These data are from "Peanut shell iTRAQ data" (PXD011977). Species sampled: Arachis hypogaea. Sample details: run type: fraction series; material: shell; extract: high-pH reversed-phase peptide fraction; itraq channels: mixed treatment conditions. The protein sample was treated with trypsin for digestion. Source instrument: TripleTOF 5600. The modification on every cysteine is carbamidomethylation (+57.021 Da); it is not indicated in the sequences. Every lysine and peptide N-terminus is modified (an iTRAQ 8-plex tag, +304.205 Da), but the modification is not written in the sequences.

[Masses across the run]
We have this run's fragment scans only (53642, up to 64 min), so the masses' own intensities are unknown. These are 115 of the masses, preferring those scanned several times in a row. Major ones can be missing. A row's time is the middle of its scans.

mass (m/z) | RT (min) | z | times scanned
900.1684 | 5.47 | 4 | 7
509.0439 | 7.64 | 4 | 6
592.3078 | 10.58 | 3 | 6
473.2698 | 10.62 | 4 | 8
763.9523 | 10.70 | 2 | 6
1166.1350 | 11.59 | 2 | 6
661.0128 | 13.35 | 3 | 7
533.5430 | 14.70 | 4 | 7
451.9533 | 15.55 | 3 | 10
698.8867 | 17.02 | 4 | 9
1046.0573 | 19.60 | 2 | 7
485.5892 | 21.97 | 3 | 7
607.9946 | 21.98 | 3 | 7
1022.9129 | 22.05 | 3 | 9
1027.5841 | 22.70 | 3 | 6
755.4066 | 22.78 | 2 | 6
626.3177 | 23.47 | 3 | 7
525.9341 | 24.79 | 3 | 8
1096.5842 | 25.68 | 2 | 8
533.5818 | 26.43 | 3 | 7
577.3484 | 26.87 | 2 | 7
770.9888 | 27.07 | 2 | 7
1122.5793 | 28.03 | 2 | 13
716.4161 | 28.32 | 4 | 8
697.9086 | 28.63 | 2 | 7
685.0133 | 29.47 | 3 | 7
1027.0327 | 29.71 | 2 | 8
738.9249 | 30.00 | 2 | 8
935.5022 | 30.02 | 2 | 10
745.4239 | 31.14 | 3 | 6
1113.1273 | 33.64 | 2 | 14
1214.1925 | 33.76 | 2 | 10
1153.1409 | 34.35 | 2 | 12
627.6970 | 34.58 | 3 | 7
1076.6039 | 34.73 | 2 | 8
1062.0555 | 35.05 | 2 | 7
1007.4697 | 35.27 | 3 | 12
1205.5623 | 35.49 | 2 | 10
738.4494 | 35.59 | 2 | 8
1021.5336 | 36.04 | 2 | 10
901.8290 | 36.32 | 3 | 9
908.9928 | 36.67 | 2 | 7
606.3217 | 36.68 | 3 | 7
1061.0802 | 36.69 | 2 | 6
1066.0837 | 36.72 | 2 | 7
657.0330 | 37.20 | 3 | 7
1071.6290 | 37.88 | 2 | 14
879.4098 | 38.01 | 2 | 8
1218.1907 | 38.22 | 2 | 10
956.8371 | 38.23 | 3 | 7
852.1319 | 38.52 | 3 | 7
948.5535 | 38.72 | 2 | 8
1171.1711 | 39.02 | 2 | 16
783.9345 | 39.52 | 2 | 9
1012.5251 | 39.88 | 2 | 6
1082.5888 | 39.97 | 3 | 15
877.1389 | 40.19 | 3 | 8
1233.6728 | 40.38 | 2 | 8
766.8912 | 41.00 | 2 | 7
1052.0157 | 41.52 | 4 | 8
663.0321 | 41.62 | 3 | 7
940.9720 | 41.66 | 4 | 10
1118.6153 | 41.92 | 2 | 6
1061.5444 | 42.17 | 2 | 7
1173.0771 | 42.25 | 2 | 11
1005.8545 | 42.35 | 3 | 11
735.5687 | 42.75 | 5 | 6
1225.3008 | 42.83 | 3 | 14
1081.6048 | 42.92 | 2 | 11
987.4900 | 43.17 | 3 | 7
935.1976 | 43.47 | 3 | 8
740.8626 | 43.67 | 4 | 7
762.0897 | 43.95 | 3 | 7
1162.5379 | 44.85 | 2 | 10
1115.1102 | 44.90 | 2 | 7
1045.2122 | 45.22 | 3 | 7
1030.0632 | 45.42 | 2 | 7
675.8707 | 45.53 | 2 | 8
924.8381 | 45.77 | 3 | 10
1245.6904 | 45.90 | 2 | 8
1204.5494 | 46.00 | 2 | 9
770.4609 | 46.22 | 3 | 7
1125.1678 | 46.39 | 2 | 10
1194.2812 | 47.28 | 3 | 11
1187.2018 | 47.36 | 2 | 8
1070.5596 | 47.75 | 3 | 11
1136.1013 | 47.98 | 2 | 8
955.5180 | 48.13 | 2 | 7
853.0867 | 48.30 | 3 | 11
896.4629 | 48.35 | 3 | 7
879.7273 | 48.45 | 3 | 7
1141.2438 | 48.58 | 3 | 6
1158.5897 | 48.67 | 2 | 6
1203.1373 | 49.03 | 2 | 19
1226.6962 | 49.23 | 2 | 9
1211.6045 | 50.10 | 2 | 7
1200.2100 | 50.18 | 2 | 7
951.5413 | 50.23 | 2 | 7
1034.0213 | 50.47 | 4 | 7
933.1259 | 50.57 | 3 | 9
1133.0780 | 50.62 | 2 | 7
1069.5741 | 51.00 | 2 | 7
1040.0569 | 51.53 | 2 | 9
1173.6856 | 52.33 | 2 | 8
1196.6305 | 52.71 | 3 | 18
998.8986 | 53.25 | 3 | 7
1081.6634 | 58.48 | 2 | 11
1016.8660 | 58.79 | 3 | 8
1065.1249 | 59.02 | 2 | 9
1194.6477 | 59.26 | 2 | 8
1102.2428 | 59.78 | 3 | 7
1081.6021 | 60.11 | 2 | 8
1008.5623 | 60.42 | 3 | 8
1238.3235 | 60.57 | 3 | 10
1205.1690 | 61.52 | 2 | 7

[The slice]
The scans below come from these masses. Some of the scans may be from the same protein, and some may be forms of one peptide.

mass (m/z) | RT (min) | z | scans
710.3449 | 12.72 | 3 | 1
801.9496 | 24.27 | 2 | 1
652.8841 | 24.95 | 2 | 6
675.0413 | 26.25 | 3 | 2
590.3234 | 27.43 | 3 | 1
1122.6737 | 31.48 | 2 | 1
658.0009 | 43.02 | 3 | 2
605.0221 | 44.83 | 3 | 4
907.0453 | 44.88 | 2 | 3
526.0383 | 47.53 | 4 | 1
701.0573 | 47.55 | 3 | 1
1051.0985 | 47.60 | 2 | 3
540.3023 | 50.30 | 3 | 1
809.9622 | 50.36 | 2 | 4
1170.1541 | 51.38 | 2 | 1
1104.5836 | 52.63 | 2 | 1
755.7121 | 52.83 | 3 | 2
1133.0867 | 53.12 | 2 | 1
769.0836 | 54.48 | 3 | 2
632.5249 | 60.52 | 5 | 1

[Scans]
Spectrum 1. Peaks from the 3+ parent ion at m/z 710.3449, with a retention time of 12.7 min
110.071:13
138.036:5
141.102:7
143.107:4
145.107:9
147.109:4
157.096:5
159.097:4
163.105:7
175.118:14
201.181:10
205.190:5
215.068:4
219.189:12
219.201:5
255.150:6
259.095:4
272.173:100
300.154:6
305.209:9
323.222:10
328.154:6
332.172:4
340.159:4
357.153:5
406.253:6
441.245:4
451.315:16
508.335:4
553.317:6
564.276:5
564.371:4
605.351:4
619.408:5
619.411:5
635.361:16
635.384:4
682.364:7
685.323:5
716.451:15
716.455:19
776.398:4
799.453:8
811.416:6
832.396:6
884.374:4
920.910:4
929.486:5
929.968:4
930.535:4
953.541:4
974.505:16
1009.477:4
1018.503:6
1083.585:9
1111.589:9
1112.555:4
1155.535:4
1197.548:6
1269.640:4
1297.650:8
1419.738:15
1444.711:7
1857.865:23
Matched peaks: y1 at 175.118, y2 at 272.173, y7 at 685.323, y8 at 832.396, y10 at 1155.535, b1 at 406.253, b4 at 635.361, b7 at 974.505, b8 at 1111.589, b9 at 1297.650, b10 at 1444.711, b15 at 1857.865, y2-NH3 at 255.150, b15-NH3^2 at 920.910, a8 at 1083.585, int PQN at 340.159, imm. H at 110.071, tag ion at 305.209
Likeliest peptide: TTGAPQNHWFGPSGDPR
Posterior probability: 0.99
Source protein: Aldehyde dehydrogenase domain-containing protein (Ahy_B01g056972, A0A445B037)

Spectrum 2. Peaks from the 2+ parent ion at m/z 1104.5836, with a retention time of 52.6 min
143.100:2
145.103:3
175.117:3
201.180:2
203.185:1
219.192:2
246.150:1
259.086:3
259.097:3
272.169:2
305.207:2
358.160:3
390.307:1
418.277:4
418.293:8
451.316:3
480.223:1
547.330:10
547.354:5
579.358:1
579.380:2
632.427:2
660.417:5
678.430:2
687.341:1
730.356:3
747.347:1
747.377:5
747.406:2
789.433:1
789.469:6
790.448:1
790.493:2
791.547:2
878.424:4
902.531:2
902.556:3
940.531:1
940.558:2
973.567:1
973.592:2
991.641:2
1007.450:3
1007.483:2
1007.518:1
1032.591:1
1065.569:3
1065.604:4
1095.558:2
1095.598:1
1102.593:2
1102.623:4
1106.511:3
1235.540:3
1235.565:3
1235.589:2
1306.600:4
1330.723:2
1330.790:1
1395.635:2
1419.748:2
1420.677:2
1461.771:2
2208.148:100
Matched peaks: y1 at 175.117, y4 at 480.223, y7 at 747.377, y8 at 878.424, y9 at 1007.450, y10 at 1106.511, y11 at 1235.565, y12 at 1306.600, b1 at 418.293, b2 at 547.330, b3 at 660.417, b4 at 789.469, b5 at 902.556, b6 at 973.592, b7 at 1102.623, b9 at 1330.723, b10 at 1461.771, y7-NH3 at 730.356, a1 at 390.307, a3 at 632.427, parent-H2O^2 at 1095.558, parent at 2208.148, int EVE at 358.160
Likeliest peptide: LEIELAEVEMPGLMSSR
Posterior probability: 0.99
Source protein: a variant or close relative of Adenosylhomocysteinase (Ahy_B03g061767, A0A444ZRU7)

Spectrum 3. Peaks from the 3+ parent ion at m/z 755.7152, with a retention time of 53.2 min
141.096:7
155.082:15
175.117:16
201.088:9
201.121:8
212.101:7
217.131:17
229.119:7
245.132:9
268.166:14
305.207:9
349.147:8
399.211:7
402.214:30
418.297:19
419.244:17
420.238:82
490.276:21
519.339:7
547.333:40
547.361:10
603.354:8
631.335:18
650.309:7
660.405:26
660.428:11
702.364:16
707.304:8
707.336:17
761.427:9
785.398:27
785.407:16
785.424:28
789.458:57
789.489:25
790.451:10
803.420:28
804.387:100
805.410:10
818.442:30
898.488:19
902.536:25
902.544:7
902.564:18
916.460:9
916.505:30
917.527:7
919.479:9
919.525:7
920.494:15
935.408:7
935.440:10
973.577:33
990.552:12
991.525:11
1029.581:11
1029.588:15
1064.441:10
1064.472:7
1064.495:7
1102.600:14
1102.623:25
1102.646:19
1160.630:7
Matched peaks: y1 at 175.117, y5 at 650.309, y6 at 707.336, y7 at 804.387, y8 at 935.440, y9 at 1064.472, b1 at 418.297, b2 at 547.333, b3 at 660.428, b4 at 789.458, b5 at 902.544, b6 at 973.577, b7 at 1102.623, a2 at 519.339, int PGL at 268.166
Likeliest peptide: LEIELAEVEMPGLMACR
Posterior probability: 0.99
Source protein: Adenosylhomocysteinase (Ahy_B03g061767, A0A444ZRU7)
Another precursor seems to contribute: DPNATIIMLATGTGIAPFR [z=3] - y4 at 490.276, b3 at 631.335, y7 at 761.427, b5 at 803.420, b6 at 916.505, b7 at 1029.588, b8 at 1160.630

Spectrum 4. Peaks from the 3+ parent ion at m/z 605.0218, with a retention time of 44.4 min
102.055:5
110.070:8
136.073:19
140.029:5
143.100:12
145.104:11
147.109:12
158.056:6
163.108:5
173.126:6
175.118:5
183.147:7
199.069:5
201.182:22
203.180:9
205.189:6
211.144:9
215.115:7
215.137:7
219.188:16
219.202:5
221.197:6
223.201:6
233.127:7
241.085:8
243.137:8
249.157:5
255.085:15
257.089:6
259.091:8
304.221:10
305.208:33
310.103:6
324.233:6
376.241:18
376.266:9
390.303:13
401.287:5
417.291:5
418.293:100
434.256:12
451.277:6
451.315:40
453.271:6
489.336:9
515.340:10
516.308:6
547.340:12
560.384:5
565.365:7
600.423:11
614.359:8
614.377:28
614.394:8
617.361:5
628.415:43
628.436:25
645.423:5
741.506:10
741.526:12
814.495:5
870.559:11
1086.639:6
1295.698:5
Matched peaks: y1 at 451.315, y2 at 614.377, y4 at 814.495, b1 at 418.293, b2 at 515.340, b3 at 628.436, b4 at 741.526, b5 at 870.559, b7 at 1086.639, a1 at 390.303, int PLLE at 453.271, imm. E at 102.055, imm. Y at 136.073
Likeliest peptide: LPLLEESLYK
Posterior probability: 0.99
Source protein: 3-hydroxyisobutyryl-CoA hydrolase (Ahy_A09g045894, A0A445BND1)

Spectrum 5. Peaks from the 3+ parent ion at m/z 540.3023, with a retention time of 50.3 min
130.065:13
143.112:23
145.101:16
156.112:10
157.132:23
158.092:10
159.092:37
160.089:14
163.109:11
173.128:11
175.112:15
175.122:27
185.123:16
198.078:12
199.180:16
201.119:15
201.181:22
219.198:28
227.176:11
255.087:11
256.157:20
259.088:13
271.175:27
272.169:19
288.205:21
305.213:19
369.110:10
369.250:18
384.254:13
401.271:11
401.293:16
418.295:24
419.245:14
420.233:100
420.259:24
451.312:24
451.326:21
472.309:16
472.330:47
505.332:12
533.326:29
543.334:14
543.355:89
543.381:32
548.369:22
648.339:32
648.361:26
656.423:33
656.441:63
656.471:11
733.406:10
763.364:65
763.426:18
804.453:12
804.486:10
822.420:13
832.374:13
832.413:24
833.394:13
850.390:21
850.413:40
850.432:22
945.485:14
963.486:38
Matched peaks: y2 at 288.205, y3 at 401.293, y4 at 472.330, y5 at 543.355, y6 at 656.441, b1 at 420.233, b2 at 533.326, b3 at 648.361, b4 at 763.364, b5 at 850.413, b6 at 963.486, y1-NH3 at 158.092, y2-NH3 at 271.175, y3-NH3 at 384.254, b5-H2O at 832.413, b6-H2O at 945.485, a2 at 505.332, a5 at 822.420, int LI-CO at 199.180, int LI at 227.176, int LIAA at 369.250, tag ion at 305.213
Likeliest peptide: DIDDSLIAAIIR
Posterior probability: 0.99
Source protein: Rhodanese domain-containing protein (Ahy_A04g021459, A0A445DKE1)

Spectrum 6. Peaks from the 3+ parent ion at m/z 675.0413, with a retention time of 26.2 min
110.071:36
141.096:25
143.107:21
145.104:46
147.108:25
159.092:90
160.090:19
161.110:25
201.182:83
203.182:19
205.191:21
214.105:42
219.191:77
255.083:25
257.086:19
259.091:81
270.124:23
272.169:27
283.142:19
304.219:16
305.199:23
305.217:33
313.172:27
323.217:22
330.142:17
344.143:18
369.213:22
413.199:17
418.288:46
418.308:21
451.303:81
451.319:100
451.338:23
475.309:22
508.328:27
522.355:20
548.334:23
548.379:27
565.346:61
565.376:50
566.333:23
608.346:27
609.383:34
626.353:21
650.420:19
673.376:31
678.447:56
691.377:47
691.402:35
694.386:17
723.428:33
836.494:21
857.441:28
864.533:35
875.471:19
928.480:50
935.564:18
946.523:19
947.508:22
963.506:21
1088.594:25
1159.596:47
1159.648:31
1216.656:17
Matched peaks: y1 at 451.319, y3 at 678.447, y4 at 864.533, y5 at 935.564, b4 at 691.402, b6 at 875.471, b7 at 946.523, b9 at 1088.594, b10 at 1159.648, y2-NH3 at 548.334, y8-NH3^2 at 566.333, b4-H2O at 673.376, imm. W at 159.092
Likeliest peptide: IGESPSAAAAWINK
Posterior probability: 0.99
Source protein: glucan endo-1,3-beta-D-glucosidase (Ahy_B03g068817, A0A445AAY5)

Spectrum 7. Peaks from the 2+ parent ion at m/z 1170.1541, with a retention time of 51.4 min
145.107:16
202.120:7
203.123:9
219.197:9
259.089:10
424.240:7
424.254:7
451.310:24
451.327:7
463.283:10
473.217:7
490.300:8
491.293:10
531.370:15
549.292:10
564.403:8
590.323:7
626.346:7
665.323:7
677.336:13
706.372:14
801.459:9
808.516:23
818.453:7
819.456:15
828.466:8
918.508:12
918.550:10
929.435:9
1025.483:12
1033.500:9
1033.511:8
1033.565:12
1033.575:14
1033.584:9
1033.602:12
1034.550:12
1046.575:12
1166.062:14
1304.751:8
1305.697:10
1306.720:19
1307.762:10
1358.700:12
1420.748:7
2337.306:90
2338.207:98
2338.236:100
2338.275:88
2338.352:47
Matched peaks: y1 at 451.310, y2 at 564.403, y4 at 808.516, y9 at 1304.751, b1 at 491.293, b3 at 706.372, b4 at 819.456, b5 at 918.550, b6 at 1033.565, b4-H2O at 801.459, parent at 2337.306
Likeliest peptide: WNTIVDPLNGDPFIK isolated at M+2
Posterior probability: 0.85
Source protein: Aldehyde dehydrogenase domain-containing protein (Ahy_B01g056972, A0A445B037)

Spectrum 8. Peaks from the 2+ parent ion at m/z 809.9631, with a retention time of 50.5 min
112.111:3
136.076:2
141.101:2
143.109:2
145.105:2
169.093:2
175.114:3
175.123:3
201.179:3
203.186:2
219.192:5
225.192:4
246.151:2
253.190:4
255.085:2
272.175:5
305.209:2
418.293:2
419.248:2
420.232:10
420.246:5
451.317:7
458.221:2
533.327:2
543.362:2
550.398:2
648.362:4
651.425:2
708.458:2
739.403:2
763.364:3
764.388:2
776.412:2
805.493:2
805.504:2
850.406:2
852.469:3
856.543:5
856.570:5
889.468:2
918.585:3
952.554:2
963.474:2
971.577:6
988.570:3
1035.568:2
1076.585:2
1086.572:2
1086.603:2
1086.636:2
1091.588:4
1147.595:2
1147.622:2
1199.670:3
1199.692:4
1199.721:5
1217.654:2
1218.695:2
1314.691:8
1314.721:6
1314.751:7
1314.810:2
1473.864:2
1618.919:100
The same neutral mass as scan 5, in a different charge state and at about the same time. The peaks in common include that scan's b2, b3, b4, b5 and y5.
Matched peaks: y5 at 543.362, y8 at 856.570, y9 at 971.577, y10 at 1086.603, y11 at 1199.692, b1 at 420.246, b2 at 533.327, b3 at 648.362, b4 at 763.364, b5 at 850.406, b7 at 1076.585, b8 at 1147.622
Likeliest peptide: DIDDSLIAAIIR
Posterior probability: 0.90
Source protein: Rhodanese domain-containing protein (Ahy_A04g021459, A0A445DKE1)

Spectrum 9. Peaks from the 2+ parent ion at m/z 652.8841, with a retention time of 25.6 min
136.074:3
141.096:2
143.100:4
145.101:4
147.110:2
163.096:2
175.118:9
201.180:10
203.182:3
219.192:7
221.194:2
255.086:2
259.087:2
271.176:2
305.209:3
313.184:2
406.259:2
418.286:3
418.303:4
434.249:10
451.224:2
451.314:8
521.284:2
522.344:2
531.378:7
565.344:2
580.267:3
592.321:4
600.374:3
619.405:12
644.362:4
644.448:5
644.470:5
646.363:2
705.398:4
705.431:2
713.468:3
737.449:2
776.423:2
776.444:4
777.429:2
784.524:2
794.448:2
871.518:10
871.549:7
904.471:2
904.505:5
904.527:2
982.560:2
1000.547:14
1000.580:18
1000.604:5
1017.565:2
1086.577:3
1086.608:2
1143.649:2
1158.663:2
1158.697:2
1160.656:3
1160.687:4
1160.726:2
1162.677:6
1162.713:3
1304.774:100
Matched peaks: y1 at 175.118, y5 at 600.374, y6 at 713.468, y8 at 871.549, b1 at 434.249, b2 at 521.284, b3 at 592.321, b4 at 705.398, b5 at 776.444, b6 at 904.505, y2-NH3 at 271.176, b7-NH3 at 1000.547, a1 at 406.259, parent at 1304.774, tag ion at 305.209
Likeliest peptide: ESAIAQIIR
Posterior probability: 0.99
Source protein: DUF642 domain-containing protein (Ahy_B08g091074, A0A444Y1E4)

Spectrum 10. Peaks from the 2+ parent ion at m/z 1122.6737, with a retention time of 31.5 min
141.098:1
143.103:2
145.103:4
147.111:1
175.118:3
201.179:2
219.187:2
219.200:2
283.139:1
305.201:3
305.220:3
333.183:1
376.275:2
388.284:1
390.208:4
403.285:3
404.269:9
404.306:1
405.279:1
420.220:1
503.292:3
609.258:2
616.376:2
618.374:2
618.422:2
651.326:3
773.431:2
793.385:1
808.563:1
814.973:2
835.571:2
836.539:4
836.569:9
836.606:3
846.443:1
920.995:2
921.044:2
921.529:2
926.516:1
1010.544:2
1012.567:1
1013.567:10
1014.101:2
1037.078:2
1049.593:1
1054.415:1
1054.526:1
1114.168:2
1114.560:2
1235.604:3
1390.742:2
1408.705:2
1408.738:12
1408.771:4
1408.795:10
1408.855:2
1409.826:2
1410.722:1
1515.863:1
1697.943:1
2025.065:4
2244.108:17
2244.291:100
Matched peaks: y1 at 175.118, y3 at 333.183, y4 at 390.208, y5 at 503.292, y6 at 616.376, y13 at 1408.771, y14^2 at 921.044, b2 at 836.569, b8 at 1515.863, b9^2 at 814.973, y13-H2O at 1390.742, parent-NH3^2 at 1114.168
Likeliest peptide: VKPGQYYALILGASR
Posterior probability: 0.90
Source protein: DUF642 domain-containing protein (Ahy_B08g091074, A0A444Y1E4)

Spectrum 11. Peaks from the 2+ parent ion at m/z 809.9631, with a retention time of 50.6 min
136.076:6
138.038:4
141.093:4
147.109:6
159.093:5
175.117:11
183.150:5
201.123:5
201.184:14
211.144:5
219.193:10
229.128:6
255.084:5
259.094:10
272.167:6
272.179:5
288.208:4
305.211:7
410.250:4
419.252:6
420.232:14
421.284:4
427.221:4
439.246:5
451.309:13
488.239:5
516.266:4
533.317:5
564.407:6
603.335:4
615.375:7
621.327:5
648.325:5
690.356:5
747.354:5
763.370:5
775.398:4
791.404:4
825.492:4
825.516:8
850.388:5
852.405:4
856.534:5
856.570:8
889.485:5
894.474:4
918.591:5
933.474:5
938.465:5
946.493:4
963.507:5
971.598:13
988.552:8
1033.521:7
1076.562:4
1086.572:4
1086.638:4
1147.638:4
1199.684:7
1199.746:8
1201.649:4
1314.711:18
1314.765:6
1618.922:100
The same precursor as scan 8 and at about the same time. The peaks in common include that scan's b2, b4, b5, b7, y8, y9 and y11.
Matched peaks: y1 at 175.117, y2 at 288.208, y8 at 856.570, y9 at 971.598, y11 at 1199.684, b1 at 420.232, b2 at 533.317, b4 at 763.370, b5 at 850.388, b6 at 963.507, b7 at 1076.562, parent at 1618.922, tag ion at 305.211
Likeliest peptide: DIDDSLIAAIIR
Posterior probability: 0.99
Source protein: Rhodanese domain-containing protein (Ahy_A04g021459, A0A445DKE1)

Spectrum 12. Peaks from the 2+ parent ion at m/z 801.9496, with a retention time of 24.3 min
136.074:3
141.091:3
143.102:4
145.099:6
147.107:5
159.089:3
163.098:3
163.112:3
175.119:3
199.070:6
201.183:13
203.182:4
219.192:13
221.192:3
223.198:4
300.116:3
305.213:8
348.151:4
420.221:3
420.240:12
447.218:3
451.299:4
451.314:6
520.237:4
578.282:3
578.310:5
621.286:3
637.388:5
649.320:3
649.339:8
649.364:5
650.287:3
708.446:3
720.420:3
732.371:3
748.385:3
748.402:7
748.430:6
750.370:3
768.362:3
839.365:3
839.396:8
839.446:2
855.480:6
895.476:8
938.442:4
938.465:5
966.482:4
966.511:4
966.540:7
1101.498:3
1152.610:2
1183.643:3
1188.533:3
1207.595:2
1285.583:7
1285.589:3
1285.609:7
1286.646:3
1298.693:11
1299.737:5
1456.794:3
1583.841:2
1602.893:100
Matched peaks: y1 at 451.314, y2 at 637.388, y3 at 708.446, y4 at 855.480, b1 at 420.240, b3 at 578.310, b4 at 649.339, b5 at 748.402, b6 at 895.476, b7 at 966.511, b8 at 1152.610, parent at 1602.893, imm. W at 159.089, tag ion at 305.213
Likeliest peptide: DSAAVFAWK
Posterior probability: 0.99
Source protein: Adenosylhomocysteinase (Ahy_B03g061767, A0A444ZRU7)

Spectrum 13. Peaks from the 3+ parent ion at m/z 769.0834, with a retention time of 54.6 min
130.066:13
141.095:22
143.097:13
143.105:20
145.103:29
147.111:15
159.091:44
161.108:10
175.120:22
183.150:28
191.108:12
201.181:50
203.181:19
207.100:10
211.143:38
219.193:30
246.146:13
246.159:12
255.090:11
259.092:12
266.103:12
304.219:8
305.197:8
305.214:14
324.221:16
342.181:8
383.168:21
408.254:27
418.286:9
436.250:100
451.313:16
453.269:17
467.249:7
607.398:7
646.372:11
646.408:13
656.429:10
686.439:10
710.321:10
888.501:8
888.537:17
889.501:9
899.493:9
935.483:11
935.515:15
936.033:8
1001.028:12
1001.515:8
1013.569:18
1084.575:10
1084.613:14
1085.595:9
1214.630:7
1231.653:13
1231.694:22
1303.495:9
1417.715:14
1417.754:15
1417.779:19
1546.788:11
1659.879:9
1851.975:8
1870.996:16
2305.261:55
Matched peaks: y1 at 175.120, y2^2 at 304.219, y5 at 1013.569, y6 at 1084.613, y7 at 1231.694, y8 at 1417.754, y9 at 1546.788, y10 at 1659.879, y12^2 at 935.515, b1 at 436.250, b5 at 888.501, y7-NH3 at 1214.630, y12-H2O at 1851.975, a1 at 408.254, parent at 2305.261, int PLLE at 453.269, imm. W at 159.091, tag ion at 305.214
Likeliest peptide: MPLLEWFANEYKR
Posterior probability: 0.99
Source protein: eRF1/Pelota-like N-terminal domain-containing protein (Ahy_A06g029360, A0A445CT80)

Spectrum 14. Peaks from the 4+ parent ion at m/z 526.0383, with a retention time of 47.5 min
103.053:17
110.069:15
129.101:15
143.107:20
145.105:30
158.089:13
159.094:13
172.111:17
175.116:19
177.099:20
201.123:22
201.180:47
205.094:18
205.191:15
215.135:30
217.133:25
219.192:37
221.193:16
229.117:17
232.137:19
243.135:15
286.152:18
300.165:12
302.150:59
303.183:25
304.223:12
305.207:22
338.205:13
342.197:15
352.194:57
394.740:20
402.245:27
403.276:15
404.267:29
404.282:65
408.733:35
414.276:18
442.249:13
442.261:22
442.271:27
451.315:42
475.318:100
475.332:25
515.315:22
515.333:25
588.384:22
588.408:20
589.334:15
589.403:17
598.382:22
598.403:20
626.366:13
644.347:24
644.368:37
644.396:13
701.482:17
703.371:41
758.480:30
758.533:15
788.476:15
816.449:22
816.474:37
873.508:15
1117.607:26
Matched peaks: y1 at 175.116, y2 at 232.137, y3 at 303.183, y4 at 402.245, y5 at 515.333, y6 at 644.368, b1 at 442.271, b2 at 589.334, b3 at 703.371, b3^2 at 352.194, b4 at 816.474, b4^2 at 408.733, b7 at 1117.607, y1-NH3 at 158.089, y3-NH3 at 286.152, y6-H2O at 626.366, a1 at 414.276, int PFG at 302.150, imm. H at 110.069
Likeliest peptide: HFNIPFGLGAVELVAGR
Posterior probability: 0.99
Source protein: DUF642 domain-containing protein (Ahy_B08g091074, A0A444Y1E4)

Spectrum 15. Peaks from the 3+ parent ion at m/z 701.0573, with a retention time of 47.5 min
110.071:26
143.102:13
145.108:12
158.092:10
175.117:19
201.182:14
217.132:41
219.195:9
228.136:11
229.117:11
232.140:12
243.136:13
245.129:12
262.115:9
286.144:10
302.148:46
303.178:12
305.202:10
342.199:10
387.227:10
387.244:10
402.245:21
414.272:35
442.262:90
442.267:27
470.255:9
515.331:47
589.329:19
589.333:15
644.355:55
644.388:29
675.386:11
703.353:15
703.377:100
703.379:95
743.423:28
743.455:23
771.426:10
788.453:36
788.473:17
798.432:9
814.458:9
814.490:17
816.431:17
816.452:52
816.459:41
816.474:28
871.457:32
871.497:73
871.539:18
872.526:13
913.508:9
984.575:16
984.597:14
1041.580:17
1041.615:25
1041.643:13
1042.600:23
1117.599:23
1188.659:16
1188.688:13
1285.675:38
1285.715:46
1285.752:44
The same neutral mass as scan 14, in a different charge state and at about the same time. Shared peaks include that scan's b3, b4, b7, y1, y2, y3, y4 and y5.
Matched peaks: y1 at 175.117, y2 at 232.140, y3 at 303.178, y4 at 402.245, y5 at 515.331, y7 at 743.455, y8 at 814.490, y9 at 871.497, y10 at 984.575, y11 at 1041.615, y12 at 1188.659, y13 at 1285.715, b1 at 442.267, b2 at 589.333, b3 at 703.379, b4 at 816.474, b5 at 913.508, b7 at 1117.599, b9^2 at 644.355, y1-NH3 at 158.092, y3-NH3 at 286.144, a1 at 414.272, a3 at 675.386, a4 at 788.473, int PF-CO at 217.132, int VE at 229.117, int PF at 245.129, int FN at 262.115, int PFG at 302.148, int VEL at 342.199, imm. H at 110.071
Likeliest peptide: HFNIPFGLGAVELVAGR
Posterior probability: 0.99
Source protein: DUF642 domain-containing protein (Ahy_B08g091074, A0A444Y1E4)

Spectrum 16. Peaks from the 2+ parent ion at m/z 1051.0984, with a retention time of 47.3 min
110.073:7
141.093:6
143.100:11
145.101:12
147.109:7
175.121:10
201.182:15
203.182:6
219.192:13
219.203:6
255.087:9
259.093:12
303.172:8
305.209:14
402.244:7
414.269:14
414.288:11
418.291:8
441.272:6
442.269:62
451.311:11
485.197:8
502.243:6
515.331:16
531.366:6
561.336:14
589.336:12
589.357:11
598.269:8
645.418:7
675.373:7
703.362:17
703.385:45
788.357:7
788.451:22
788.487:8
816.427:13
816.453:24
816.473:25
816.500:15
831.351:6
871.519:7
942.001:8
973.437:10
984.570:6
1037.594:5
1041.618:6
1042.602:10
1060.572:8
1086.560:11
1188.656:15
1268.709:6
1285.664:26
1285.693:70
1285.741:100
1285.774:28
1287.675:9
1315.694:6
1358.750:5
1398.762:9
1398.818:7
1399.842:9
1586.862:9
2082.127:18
Same neutral mass as scan 15, at another charge and at about the same time. The peaks in common include scan 15's y1, y3, y4, y5, y10, y11, y12 and y13.
Matched peaks: y1 at 175.121, y3 at 303.172, y4 at 402.244, y5 at 515.331, y10 at 984.570, y11 at 1041.618, y12 at 1188.656, y13 at 1285.741, y14 at 1398.818, b1 at 442.269, b2 at 589.336, b3 at 703.385, b4 at 816.473, b6 at 1060.572, b10 at 1358.750, b12 at 1586.862, y13-NH3 at 1268.709, a1 at 414.269, a2 at 561.336, parent-NH3^2 at 1042.602, int VELV at 441.272, imm. H at 110.073
Likeliest peptide: HFNIPFGLGAVELVAGR
Posterior probability: 0.99
Source protein: DUF642 domain-containing protein (Ahy_B08g091074, A0A444Y1E4)

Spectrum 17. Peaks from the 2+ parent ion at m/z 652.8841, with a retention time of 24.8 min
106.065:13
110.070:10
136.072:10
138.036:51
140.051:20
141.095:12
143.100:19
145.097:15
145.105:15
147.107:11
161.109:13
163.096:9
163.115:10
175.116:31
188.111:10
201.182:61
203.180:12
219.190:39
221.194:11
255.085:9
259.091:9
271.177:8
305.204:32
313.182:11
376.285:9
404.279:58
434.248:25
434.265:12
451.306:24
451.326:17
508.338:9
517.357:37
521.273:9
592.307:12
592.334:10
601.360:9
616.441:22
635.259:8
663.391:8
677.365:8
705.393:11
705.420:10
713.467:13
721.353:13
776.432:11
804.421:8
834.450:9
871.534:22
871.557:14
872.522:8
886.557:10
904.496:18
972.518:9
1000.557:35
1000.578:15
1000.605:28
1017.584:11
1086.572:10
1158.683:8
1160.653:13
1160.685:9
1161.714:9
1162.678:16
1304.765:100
The same precursor as scan 9. Shared peaks include that scan's b1, b3, b5, b6, y1, y6 and y8.
Matched peaks: y1 at 175.116, y6 at 713.467, y8 at 871.534, b1 at 434.248, b3 at 592.334, b4 at 705.420, b5 at 776.432, b6 at 904.496, b7 at 1017.584, y2-NH3 at 271.177, b7-NH3 at 1000.557
Likeliest peptide: ESAIAQIIR
Posterior probability: 0.99
Source protein: DUF642 domain-containing protein (Ahy_B08g091074, A0A444Y1E4)

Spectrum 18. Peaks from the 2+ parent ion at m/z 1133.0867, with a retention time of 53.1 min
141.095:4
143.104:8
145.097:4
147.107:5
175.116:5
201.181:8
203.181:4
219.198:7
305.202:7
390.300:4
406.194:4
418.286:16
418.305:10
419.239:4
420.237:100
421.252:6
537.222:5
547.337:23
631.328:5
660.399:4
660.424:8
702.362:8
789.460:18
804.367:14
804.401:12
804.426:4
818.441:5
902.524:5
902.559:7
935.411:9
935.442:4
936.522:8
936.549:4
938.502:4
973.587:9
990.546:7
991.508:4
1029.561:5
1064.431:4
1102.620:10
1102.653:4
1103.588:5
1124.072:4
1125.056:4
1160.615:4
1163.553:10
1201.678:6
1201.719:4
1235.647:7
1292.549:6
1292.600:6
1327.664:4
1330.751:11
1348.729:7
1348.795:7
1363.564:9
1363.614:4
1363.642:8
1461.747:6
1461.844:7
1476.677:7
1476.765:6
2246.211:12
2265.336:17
The same neutral mass as scan 3, at another charge and at about the same time. Shared peaks include that scan's b2, b3, b4, b5, b6, b7, y1 and y7.
Matched peaks: y1 at 175.116, y3 at 406.194, y4 at 537.222, y7 at 804.401, y8 at 935.411, y10 at 1163.553, y11 at 1292.600, y12 at 1363.614, y13 at 1476.677, b1 at 418.305, b2 at 547.337, b3 at 660.424, b4 at 789.460, b5 at 902.559, b6 at 973.587, b7 at 1102.620, b8 at 1201.678, b9 at 1330.751, a1 at 390.300, parent-H2O^2 at 1124.072
Likeliest peptide: LEIELAEVEMPGLMACR
Posterior probability: 0.99
Source protein: Adenosylhomocysteinase (Ahy_B03g061767, A0A444ZRU7)

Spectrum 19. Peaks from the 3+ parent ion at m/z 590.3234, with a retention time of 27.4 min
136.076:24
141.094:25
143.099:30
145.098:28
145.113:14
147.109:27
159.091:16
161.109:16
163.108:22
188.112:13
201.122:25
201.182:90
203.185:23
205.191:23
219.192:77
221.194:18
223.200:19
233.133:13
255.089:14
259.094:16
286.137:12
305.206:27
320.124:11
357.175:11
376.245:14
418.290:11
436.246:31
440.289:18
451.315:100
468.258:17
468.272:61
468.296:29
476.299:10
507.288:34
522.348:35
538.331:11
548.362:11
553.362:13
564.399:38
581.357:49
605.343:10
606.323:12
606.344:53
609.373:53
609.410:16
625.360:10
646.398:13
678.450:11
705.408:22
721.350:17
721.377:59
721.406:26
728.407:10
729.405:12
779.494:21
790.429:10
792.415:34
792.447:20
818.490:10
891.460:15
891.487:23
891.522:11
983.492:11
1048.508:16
Matched peaks: y1 at 451.315, y2 at 522.348, y3 at 609.373, b1 at 468.272, b2 at 581.357, a2 at 553.362, imm. Y at 136.076
Likeliest peptide: YLM[Oxidation]FGDISAK
Posterior probability: 0.99
Source protein: Aldehyde dehydrogenase domain-containing protein (Ahy_B01g056972, A0A445B037)

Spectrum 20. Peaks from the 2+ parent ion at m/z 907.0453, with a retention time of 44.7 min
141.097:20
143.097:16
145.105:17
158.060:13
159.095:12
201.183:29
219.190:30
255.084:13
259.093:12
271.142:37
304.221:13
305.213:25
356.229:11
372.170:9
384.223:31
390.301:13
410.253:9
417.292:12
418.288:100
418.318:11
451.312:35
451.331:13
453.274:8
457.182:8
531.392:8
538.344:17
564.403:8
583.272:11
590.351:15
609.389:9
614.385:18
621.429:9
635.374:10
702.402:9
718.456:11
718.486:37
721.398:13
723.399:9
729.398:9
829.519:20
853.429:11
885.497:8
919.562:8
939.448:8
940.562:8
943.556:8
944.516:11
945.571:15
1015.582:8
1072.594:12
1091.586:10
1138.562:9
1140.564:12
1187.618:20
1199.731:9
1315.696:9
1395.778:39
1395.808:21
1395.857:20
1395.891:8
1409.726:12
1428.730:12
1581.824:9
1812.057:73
Matched peaks: y1 at 451.312, y2 at 614.385, y5 at 943.556, y6 at 1072.594, y9 at 1395.808, b8 at 1199.731, a1 at 390.301, tag ion at 305.213
Likeliest peptide: LPLLEESLYK
Posterior probability: 0.90
Source protein: 3-hydroxyisobutyryl-CoA hydrolase (Ahy_A09g045894, A0A445BND1)

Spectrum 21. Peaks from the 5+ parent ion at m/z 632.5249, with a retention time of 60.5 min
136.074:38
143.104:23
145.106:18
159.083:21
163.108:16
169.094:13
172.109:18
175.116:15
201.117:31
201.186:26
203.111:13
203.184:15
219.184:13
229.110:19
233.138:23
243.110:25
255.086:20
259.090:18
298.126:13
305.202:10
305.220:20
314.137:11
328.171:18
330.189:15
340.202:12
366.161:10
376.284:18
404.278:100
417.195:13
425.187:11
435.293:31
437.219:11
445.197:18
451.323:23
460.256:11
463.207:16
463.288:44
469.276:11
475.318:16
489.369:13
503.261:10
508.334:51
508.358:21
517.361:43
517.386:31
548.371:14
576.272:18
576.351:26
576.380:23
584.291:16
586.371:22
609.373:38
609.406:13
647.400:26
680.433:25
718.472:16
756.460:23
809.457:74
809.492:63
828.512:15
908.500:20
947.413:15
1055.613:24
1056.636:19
Matched peaks: y1 at 451.323, y2 at 508.334, y3^2 at 305.202, y4 at 756.460, b1 at 404.278, b2 at 517.361, b3 at 680.433, b4 at 809.457, b6 at 1055.613, y5-H2O at 809.492, y6-H2O^2 at 469.276, a1 at 376.284, a2 at 489.369, int GGQ at 243.110, int FPMS at 463.207, imm. Y at 136.074
Likeliest peptide: VLYEVFPMSFLMEQAGGQAFTGK
Posterior probability: 0.90
Source protein: Fructose-1,6-bisphosphatase, cytosolic (Ahy_A05g021850, A0A444YX51)

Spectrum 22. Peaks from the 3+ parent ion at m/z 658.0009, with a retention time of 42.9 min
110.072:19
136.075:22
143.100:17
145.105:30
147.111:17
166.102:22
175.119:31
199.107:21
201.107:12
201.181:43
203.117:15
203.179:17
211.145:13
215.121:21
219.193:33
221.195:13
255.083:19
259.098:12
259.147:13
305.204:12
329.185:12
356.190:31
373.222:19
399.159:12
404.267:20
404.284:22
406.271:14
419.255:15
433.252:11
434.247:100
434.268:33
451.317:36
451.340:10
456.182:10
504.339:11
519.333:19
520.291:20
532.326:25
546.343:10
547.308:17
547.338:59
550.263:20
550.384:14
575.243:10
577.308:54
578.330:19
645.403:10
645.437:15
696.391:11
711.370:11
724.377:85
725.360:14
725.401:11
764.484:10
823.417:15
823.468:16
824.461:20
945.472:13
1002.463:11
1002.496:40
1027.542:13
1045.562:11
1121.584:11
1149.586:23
Matched peaks: y1 at 175.119, y3 at 373.222, y4 at 520.291, y5 at 577.308, y6 at 724.377, y9 at 1027.542, b1 at 434.247, b2 at 547.338, b6 at 945.472, b7 at 1002.496, b8 at 1149.586, y3-NH3 at 356.190, a8 at 1121.584
Likeliest peptide: ELPEGDGFVFGFPTR
Posterior probability: 0.99
Source protein: NAD(P)H dehydrogenase (quinone) (Ahy_B03g066470, A0A445A446)

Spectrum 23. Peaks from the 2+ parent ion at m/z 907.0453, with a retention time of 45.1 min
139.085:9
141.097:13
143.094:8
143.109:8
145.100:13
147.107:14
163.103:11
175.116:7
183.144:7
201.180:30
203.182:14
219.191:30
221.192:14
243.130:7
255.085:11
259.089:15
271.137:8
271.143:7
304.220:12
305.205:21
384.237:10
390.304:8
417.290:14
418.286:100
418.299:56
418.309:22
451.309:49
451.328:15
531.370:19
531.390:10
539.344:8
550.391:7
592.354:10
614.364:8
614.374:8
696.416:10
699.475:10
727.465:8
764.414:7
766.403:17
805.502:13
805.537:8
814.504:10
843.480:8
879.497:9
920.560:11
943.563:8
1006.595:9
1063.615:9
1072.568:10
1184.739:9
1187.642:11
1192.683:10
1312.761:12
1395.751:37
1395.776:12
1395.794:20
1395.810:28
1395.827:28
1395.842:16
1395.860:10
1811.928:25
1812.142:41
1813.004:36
Same precursor as scan 20 and at about the same time. The peaks in common include scan 20's y1, y2 and y9.
Matched peaks: y1 at 451.309, y2 at 614.374, y3 at 727.465, y4 at 814.504, y6 at 1072.568, y9 at 1395.810, b1 at 418.299, a1 at 390.304
Likeliest peptide: LPLLEESLYK
Posterior probability: 0.99
Source protein: 3-hydroxyisobutyryl-CoA hydrolase (Ahy_A09g045894, A0A445BND1)

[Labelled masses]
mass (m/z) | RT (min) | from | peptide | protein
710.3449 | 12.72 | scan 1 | TTGAPQNHWFGPSGDPR | Aldehyde dehydrogenase domain-containing protein (A0A445B037)
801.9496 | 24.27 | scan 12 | DSAAVFAWK | Adenosylhomocysteinase (A0A444ZRU7)
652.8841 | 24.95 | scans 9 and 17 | ESAIAQIIR | DUF642 domain-containing protein (A0A444Y1E4)
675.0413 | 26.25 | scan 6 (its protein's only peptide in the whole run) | IGESPSAAAAWINK | glucan endo-1,3-beta-D-glucosidase (A0A445AAY5) (rests on one peptide)
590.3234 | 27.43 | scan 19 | YLM[Oxidation]FGDISAK | Aldehyde dehydrogenase domain-containing protein (A0A445B037)
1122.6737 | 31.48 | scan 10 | VKPGQYYALILGASR | DUF642 domain-containing protein (A0A444Y1E4)
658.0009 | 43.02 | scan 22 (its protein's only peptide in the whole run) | ELPEGDGFVFGFPTR | NAD(P)H dehydrogenase (quinone) (A0A445A446) (rests on one peptide)
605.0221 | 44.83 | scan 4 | LPLLEESLYK | 3-hydroxyisobutyryl-CoA hydrolase (A0A445BND1)
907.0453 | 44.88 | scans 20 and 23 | LPLLEESLYK | 3-hydroxyisobutyryl-CoA hydrolase (A0A445BND1)
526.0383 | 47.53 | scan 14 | HFNIPFGLGAVELVAGR | DUF642 domain-containing protein (A0A444Y1E4)
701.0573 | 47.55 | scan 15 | HFNIPFGLGAVELVAGR | DUF642 domain-containing protein (A0A444Y1E4)
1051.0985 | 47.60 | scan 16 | HFNIPFGLGAVELVAGR | DUF642 domain-containing protein (A0A444Y1E4)
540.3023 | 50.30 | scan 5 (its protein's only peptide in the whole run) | DIDDSLIAAIIR | Rhodanese domain-containing protein (A0A445DKE1) (rests on one peptide)
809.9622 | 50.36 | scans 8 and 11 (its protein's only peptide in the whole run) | DIDDSLIAAIIR | Rhodanese domain-containing protein (A0A445DKE1) (rests on one peptide)
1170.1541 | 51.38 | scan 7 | WNTIVDPLNGDPFIK isolated at M+2 | Aldehyde dehydrogenase domain-containing protein (A0A445B037)
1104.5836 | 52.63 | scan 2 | LEIELAEVEMPGLMSSR | a variant or close relative of Adenosylhomocysteinase (A0A444ZRU7)
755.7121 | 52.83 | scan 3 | LEIELAEVEMPGLMACR | Adenosylhomocysteinase (A0A444ZRU7)
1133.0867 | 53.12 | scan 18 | LEIELAEVEMPGLMACR | Adenosylhomocysteinase (A0A444ZRU7)
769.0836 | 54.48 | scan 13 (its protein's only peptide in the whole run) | MPLLEWFANEYKR | eRF1/Pelota-like N-terminal domain-containing protein (A0A445CT80) (rests on one peptide)
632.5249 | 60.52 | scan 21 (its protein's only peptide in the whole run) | VLYEVFPMSFLMEQAGGQAFTGK | Fructose-1,6-bisphosphatase, cytosolic (A0A444YX51) (rests on one peptide)

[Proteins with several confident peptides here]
- Scans 1, 7 and 19: 3 peptides of Aldehyde dehydrogenase domain-containing protein (Ahy_B01g056972, A0A445B037). These scans cover residues 64-78, 112-121 and 499-515 of its 552 residues.
- Scans 2, 3, 12 and 18: 3 peptides of Adenosylhomocysteinase (Ahy_B03g061767, A0A444ZRU7) or of its close relatives.
- Scans 9, 10, 14, 15, 16 and 17: 3 peptides of DUF642 domain-containing protein (Ahy_B08g091074, A0A444Y1E4). These scans cover residues 103-117 and 248-273 of its 367 residues.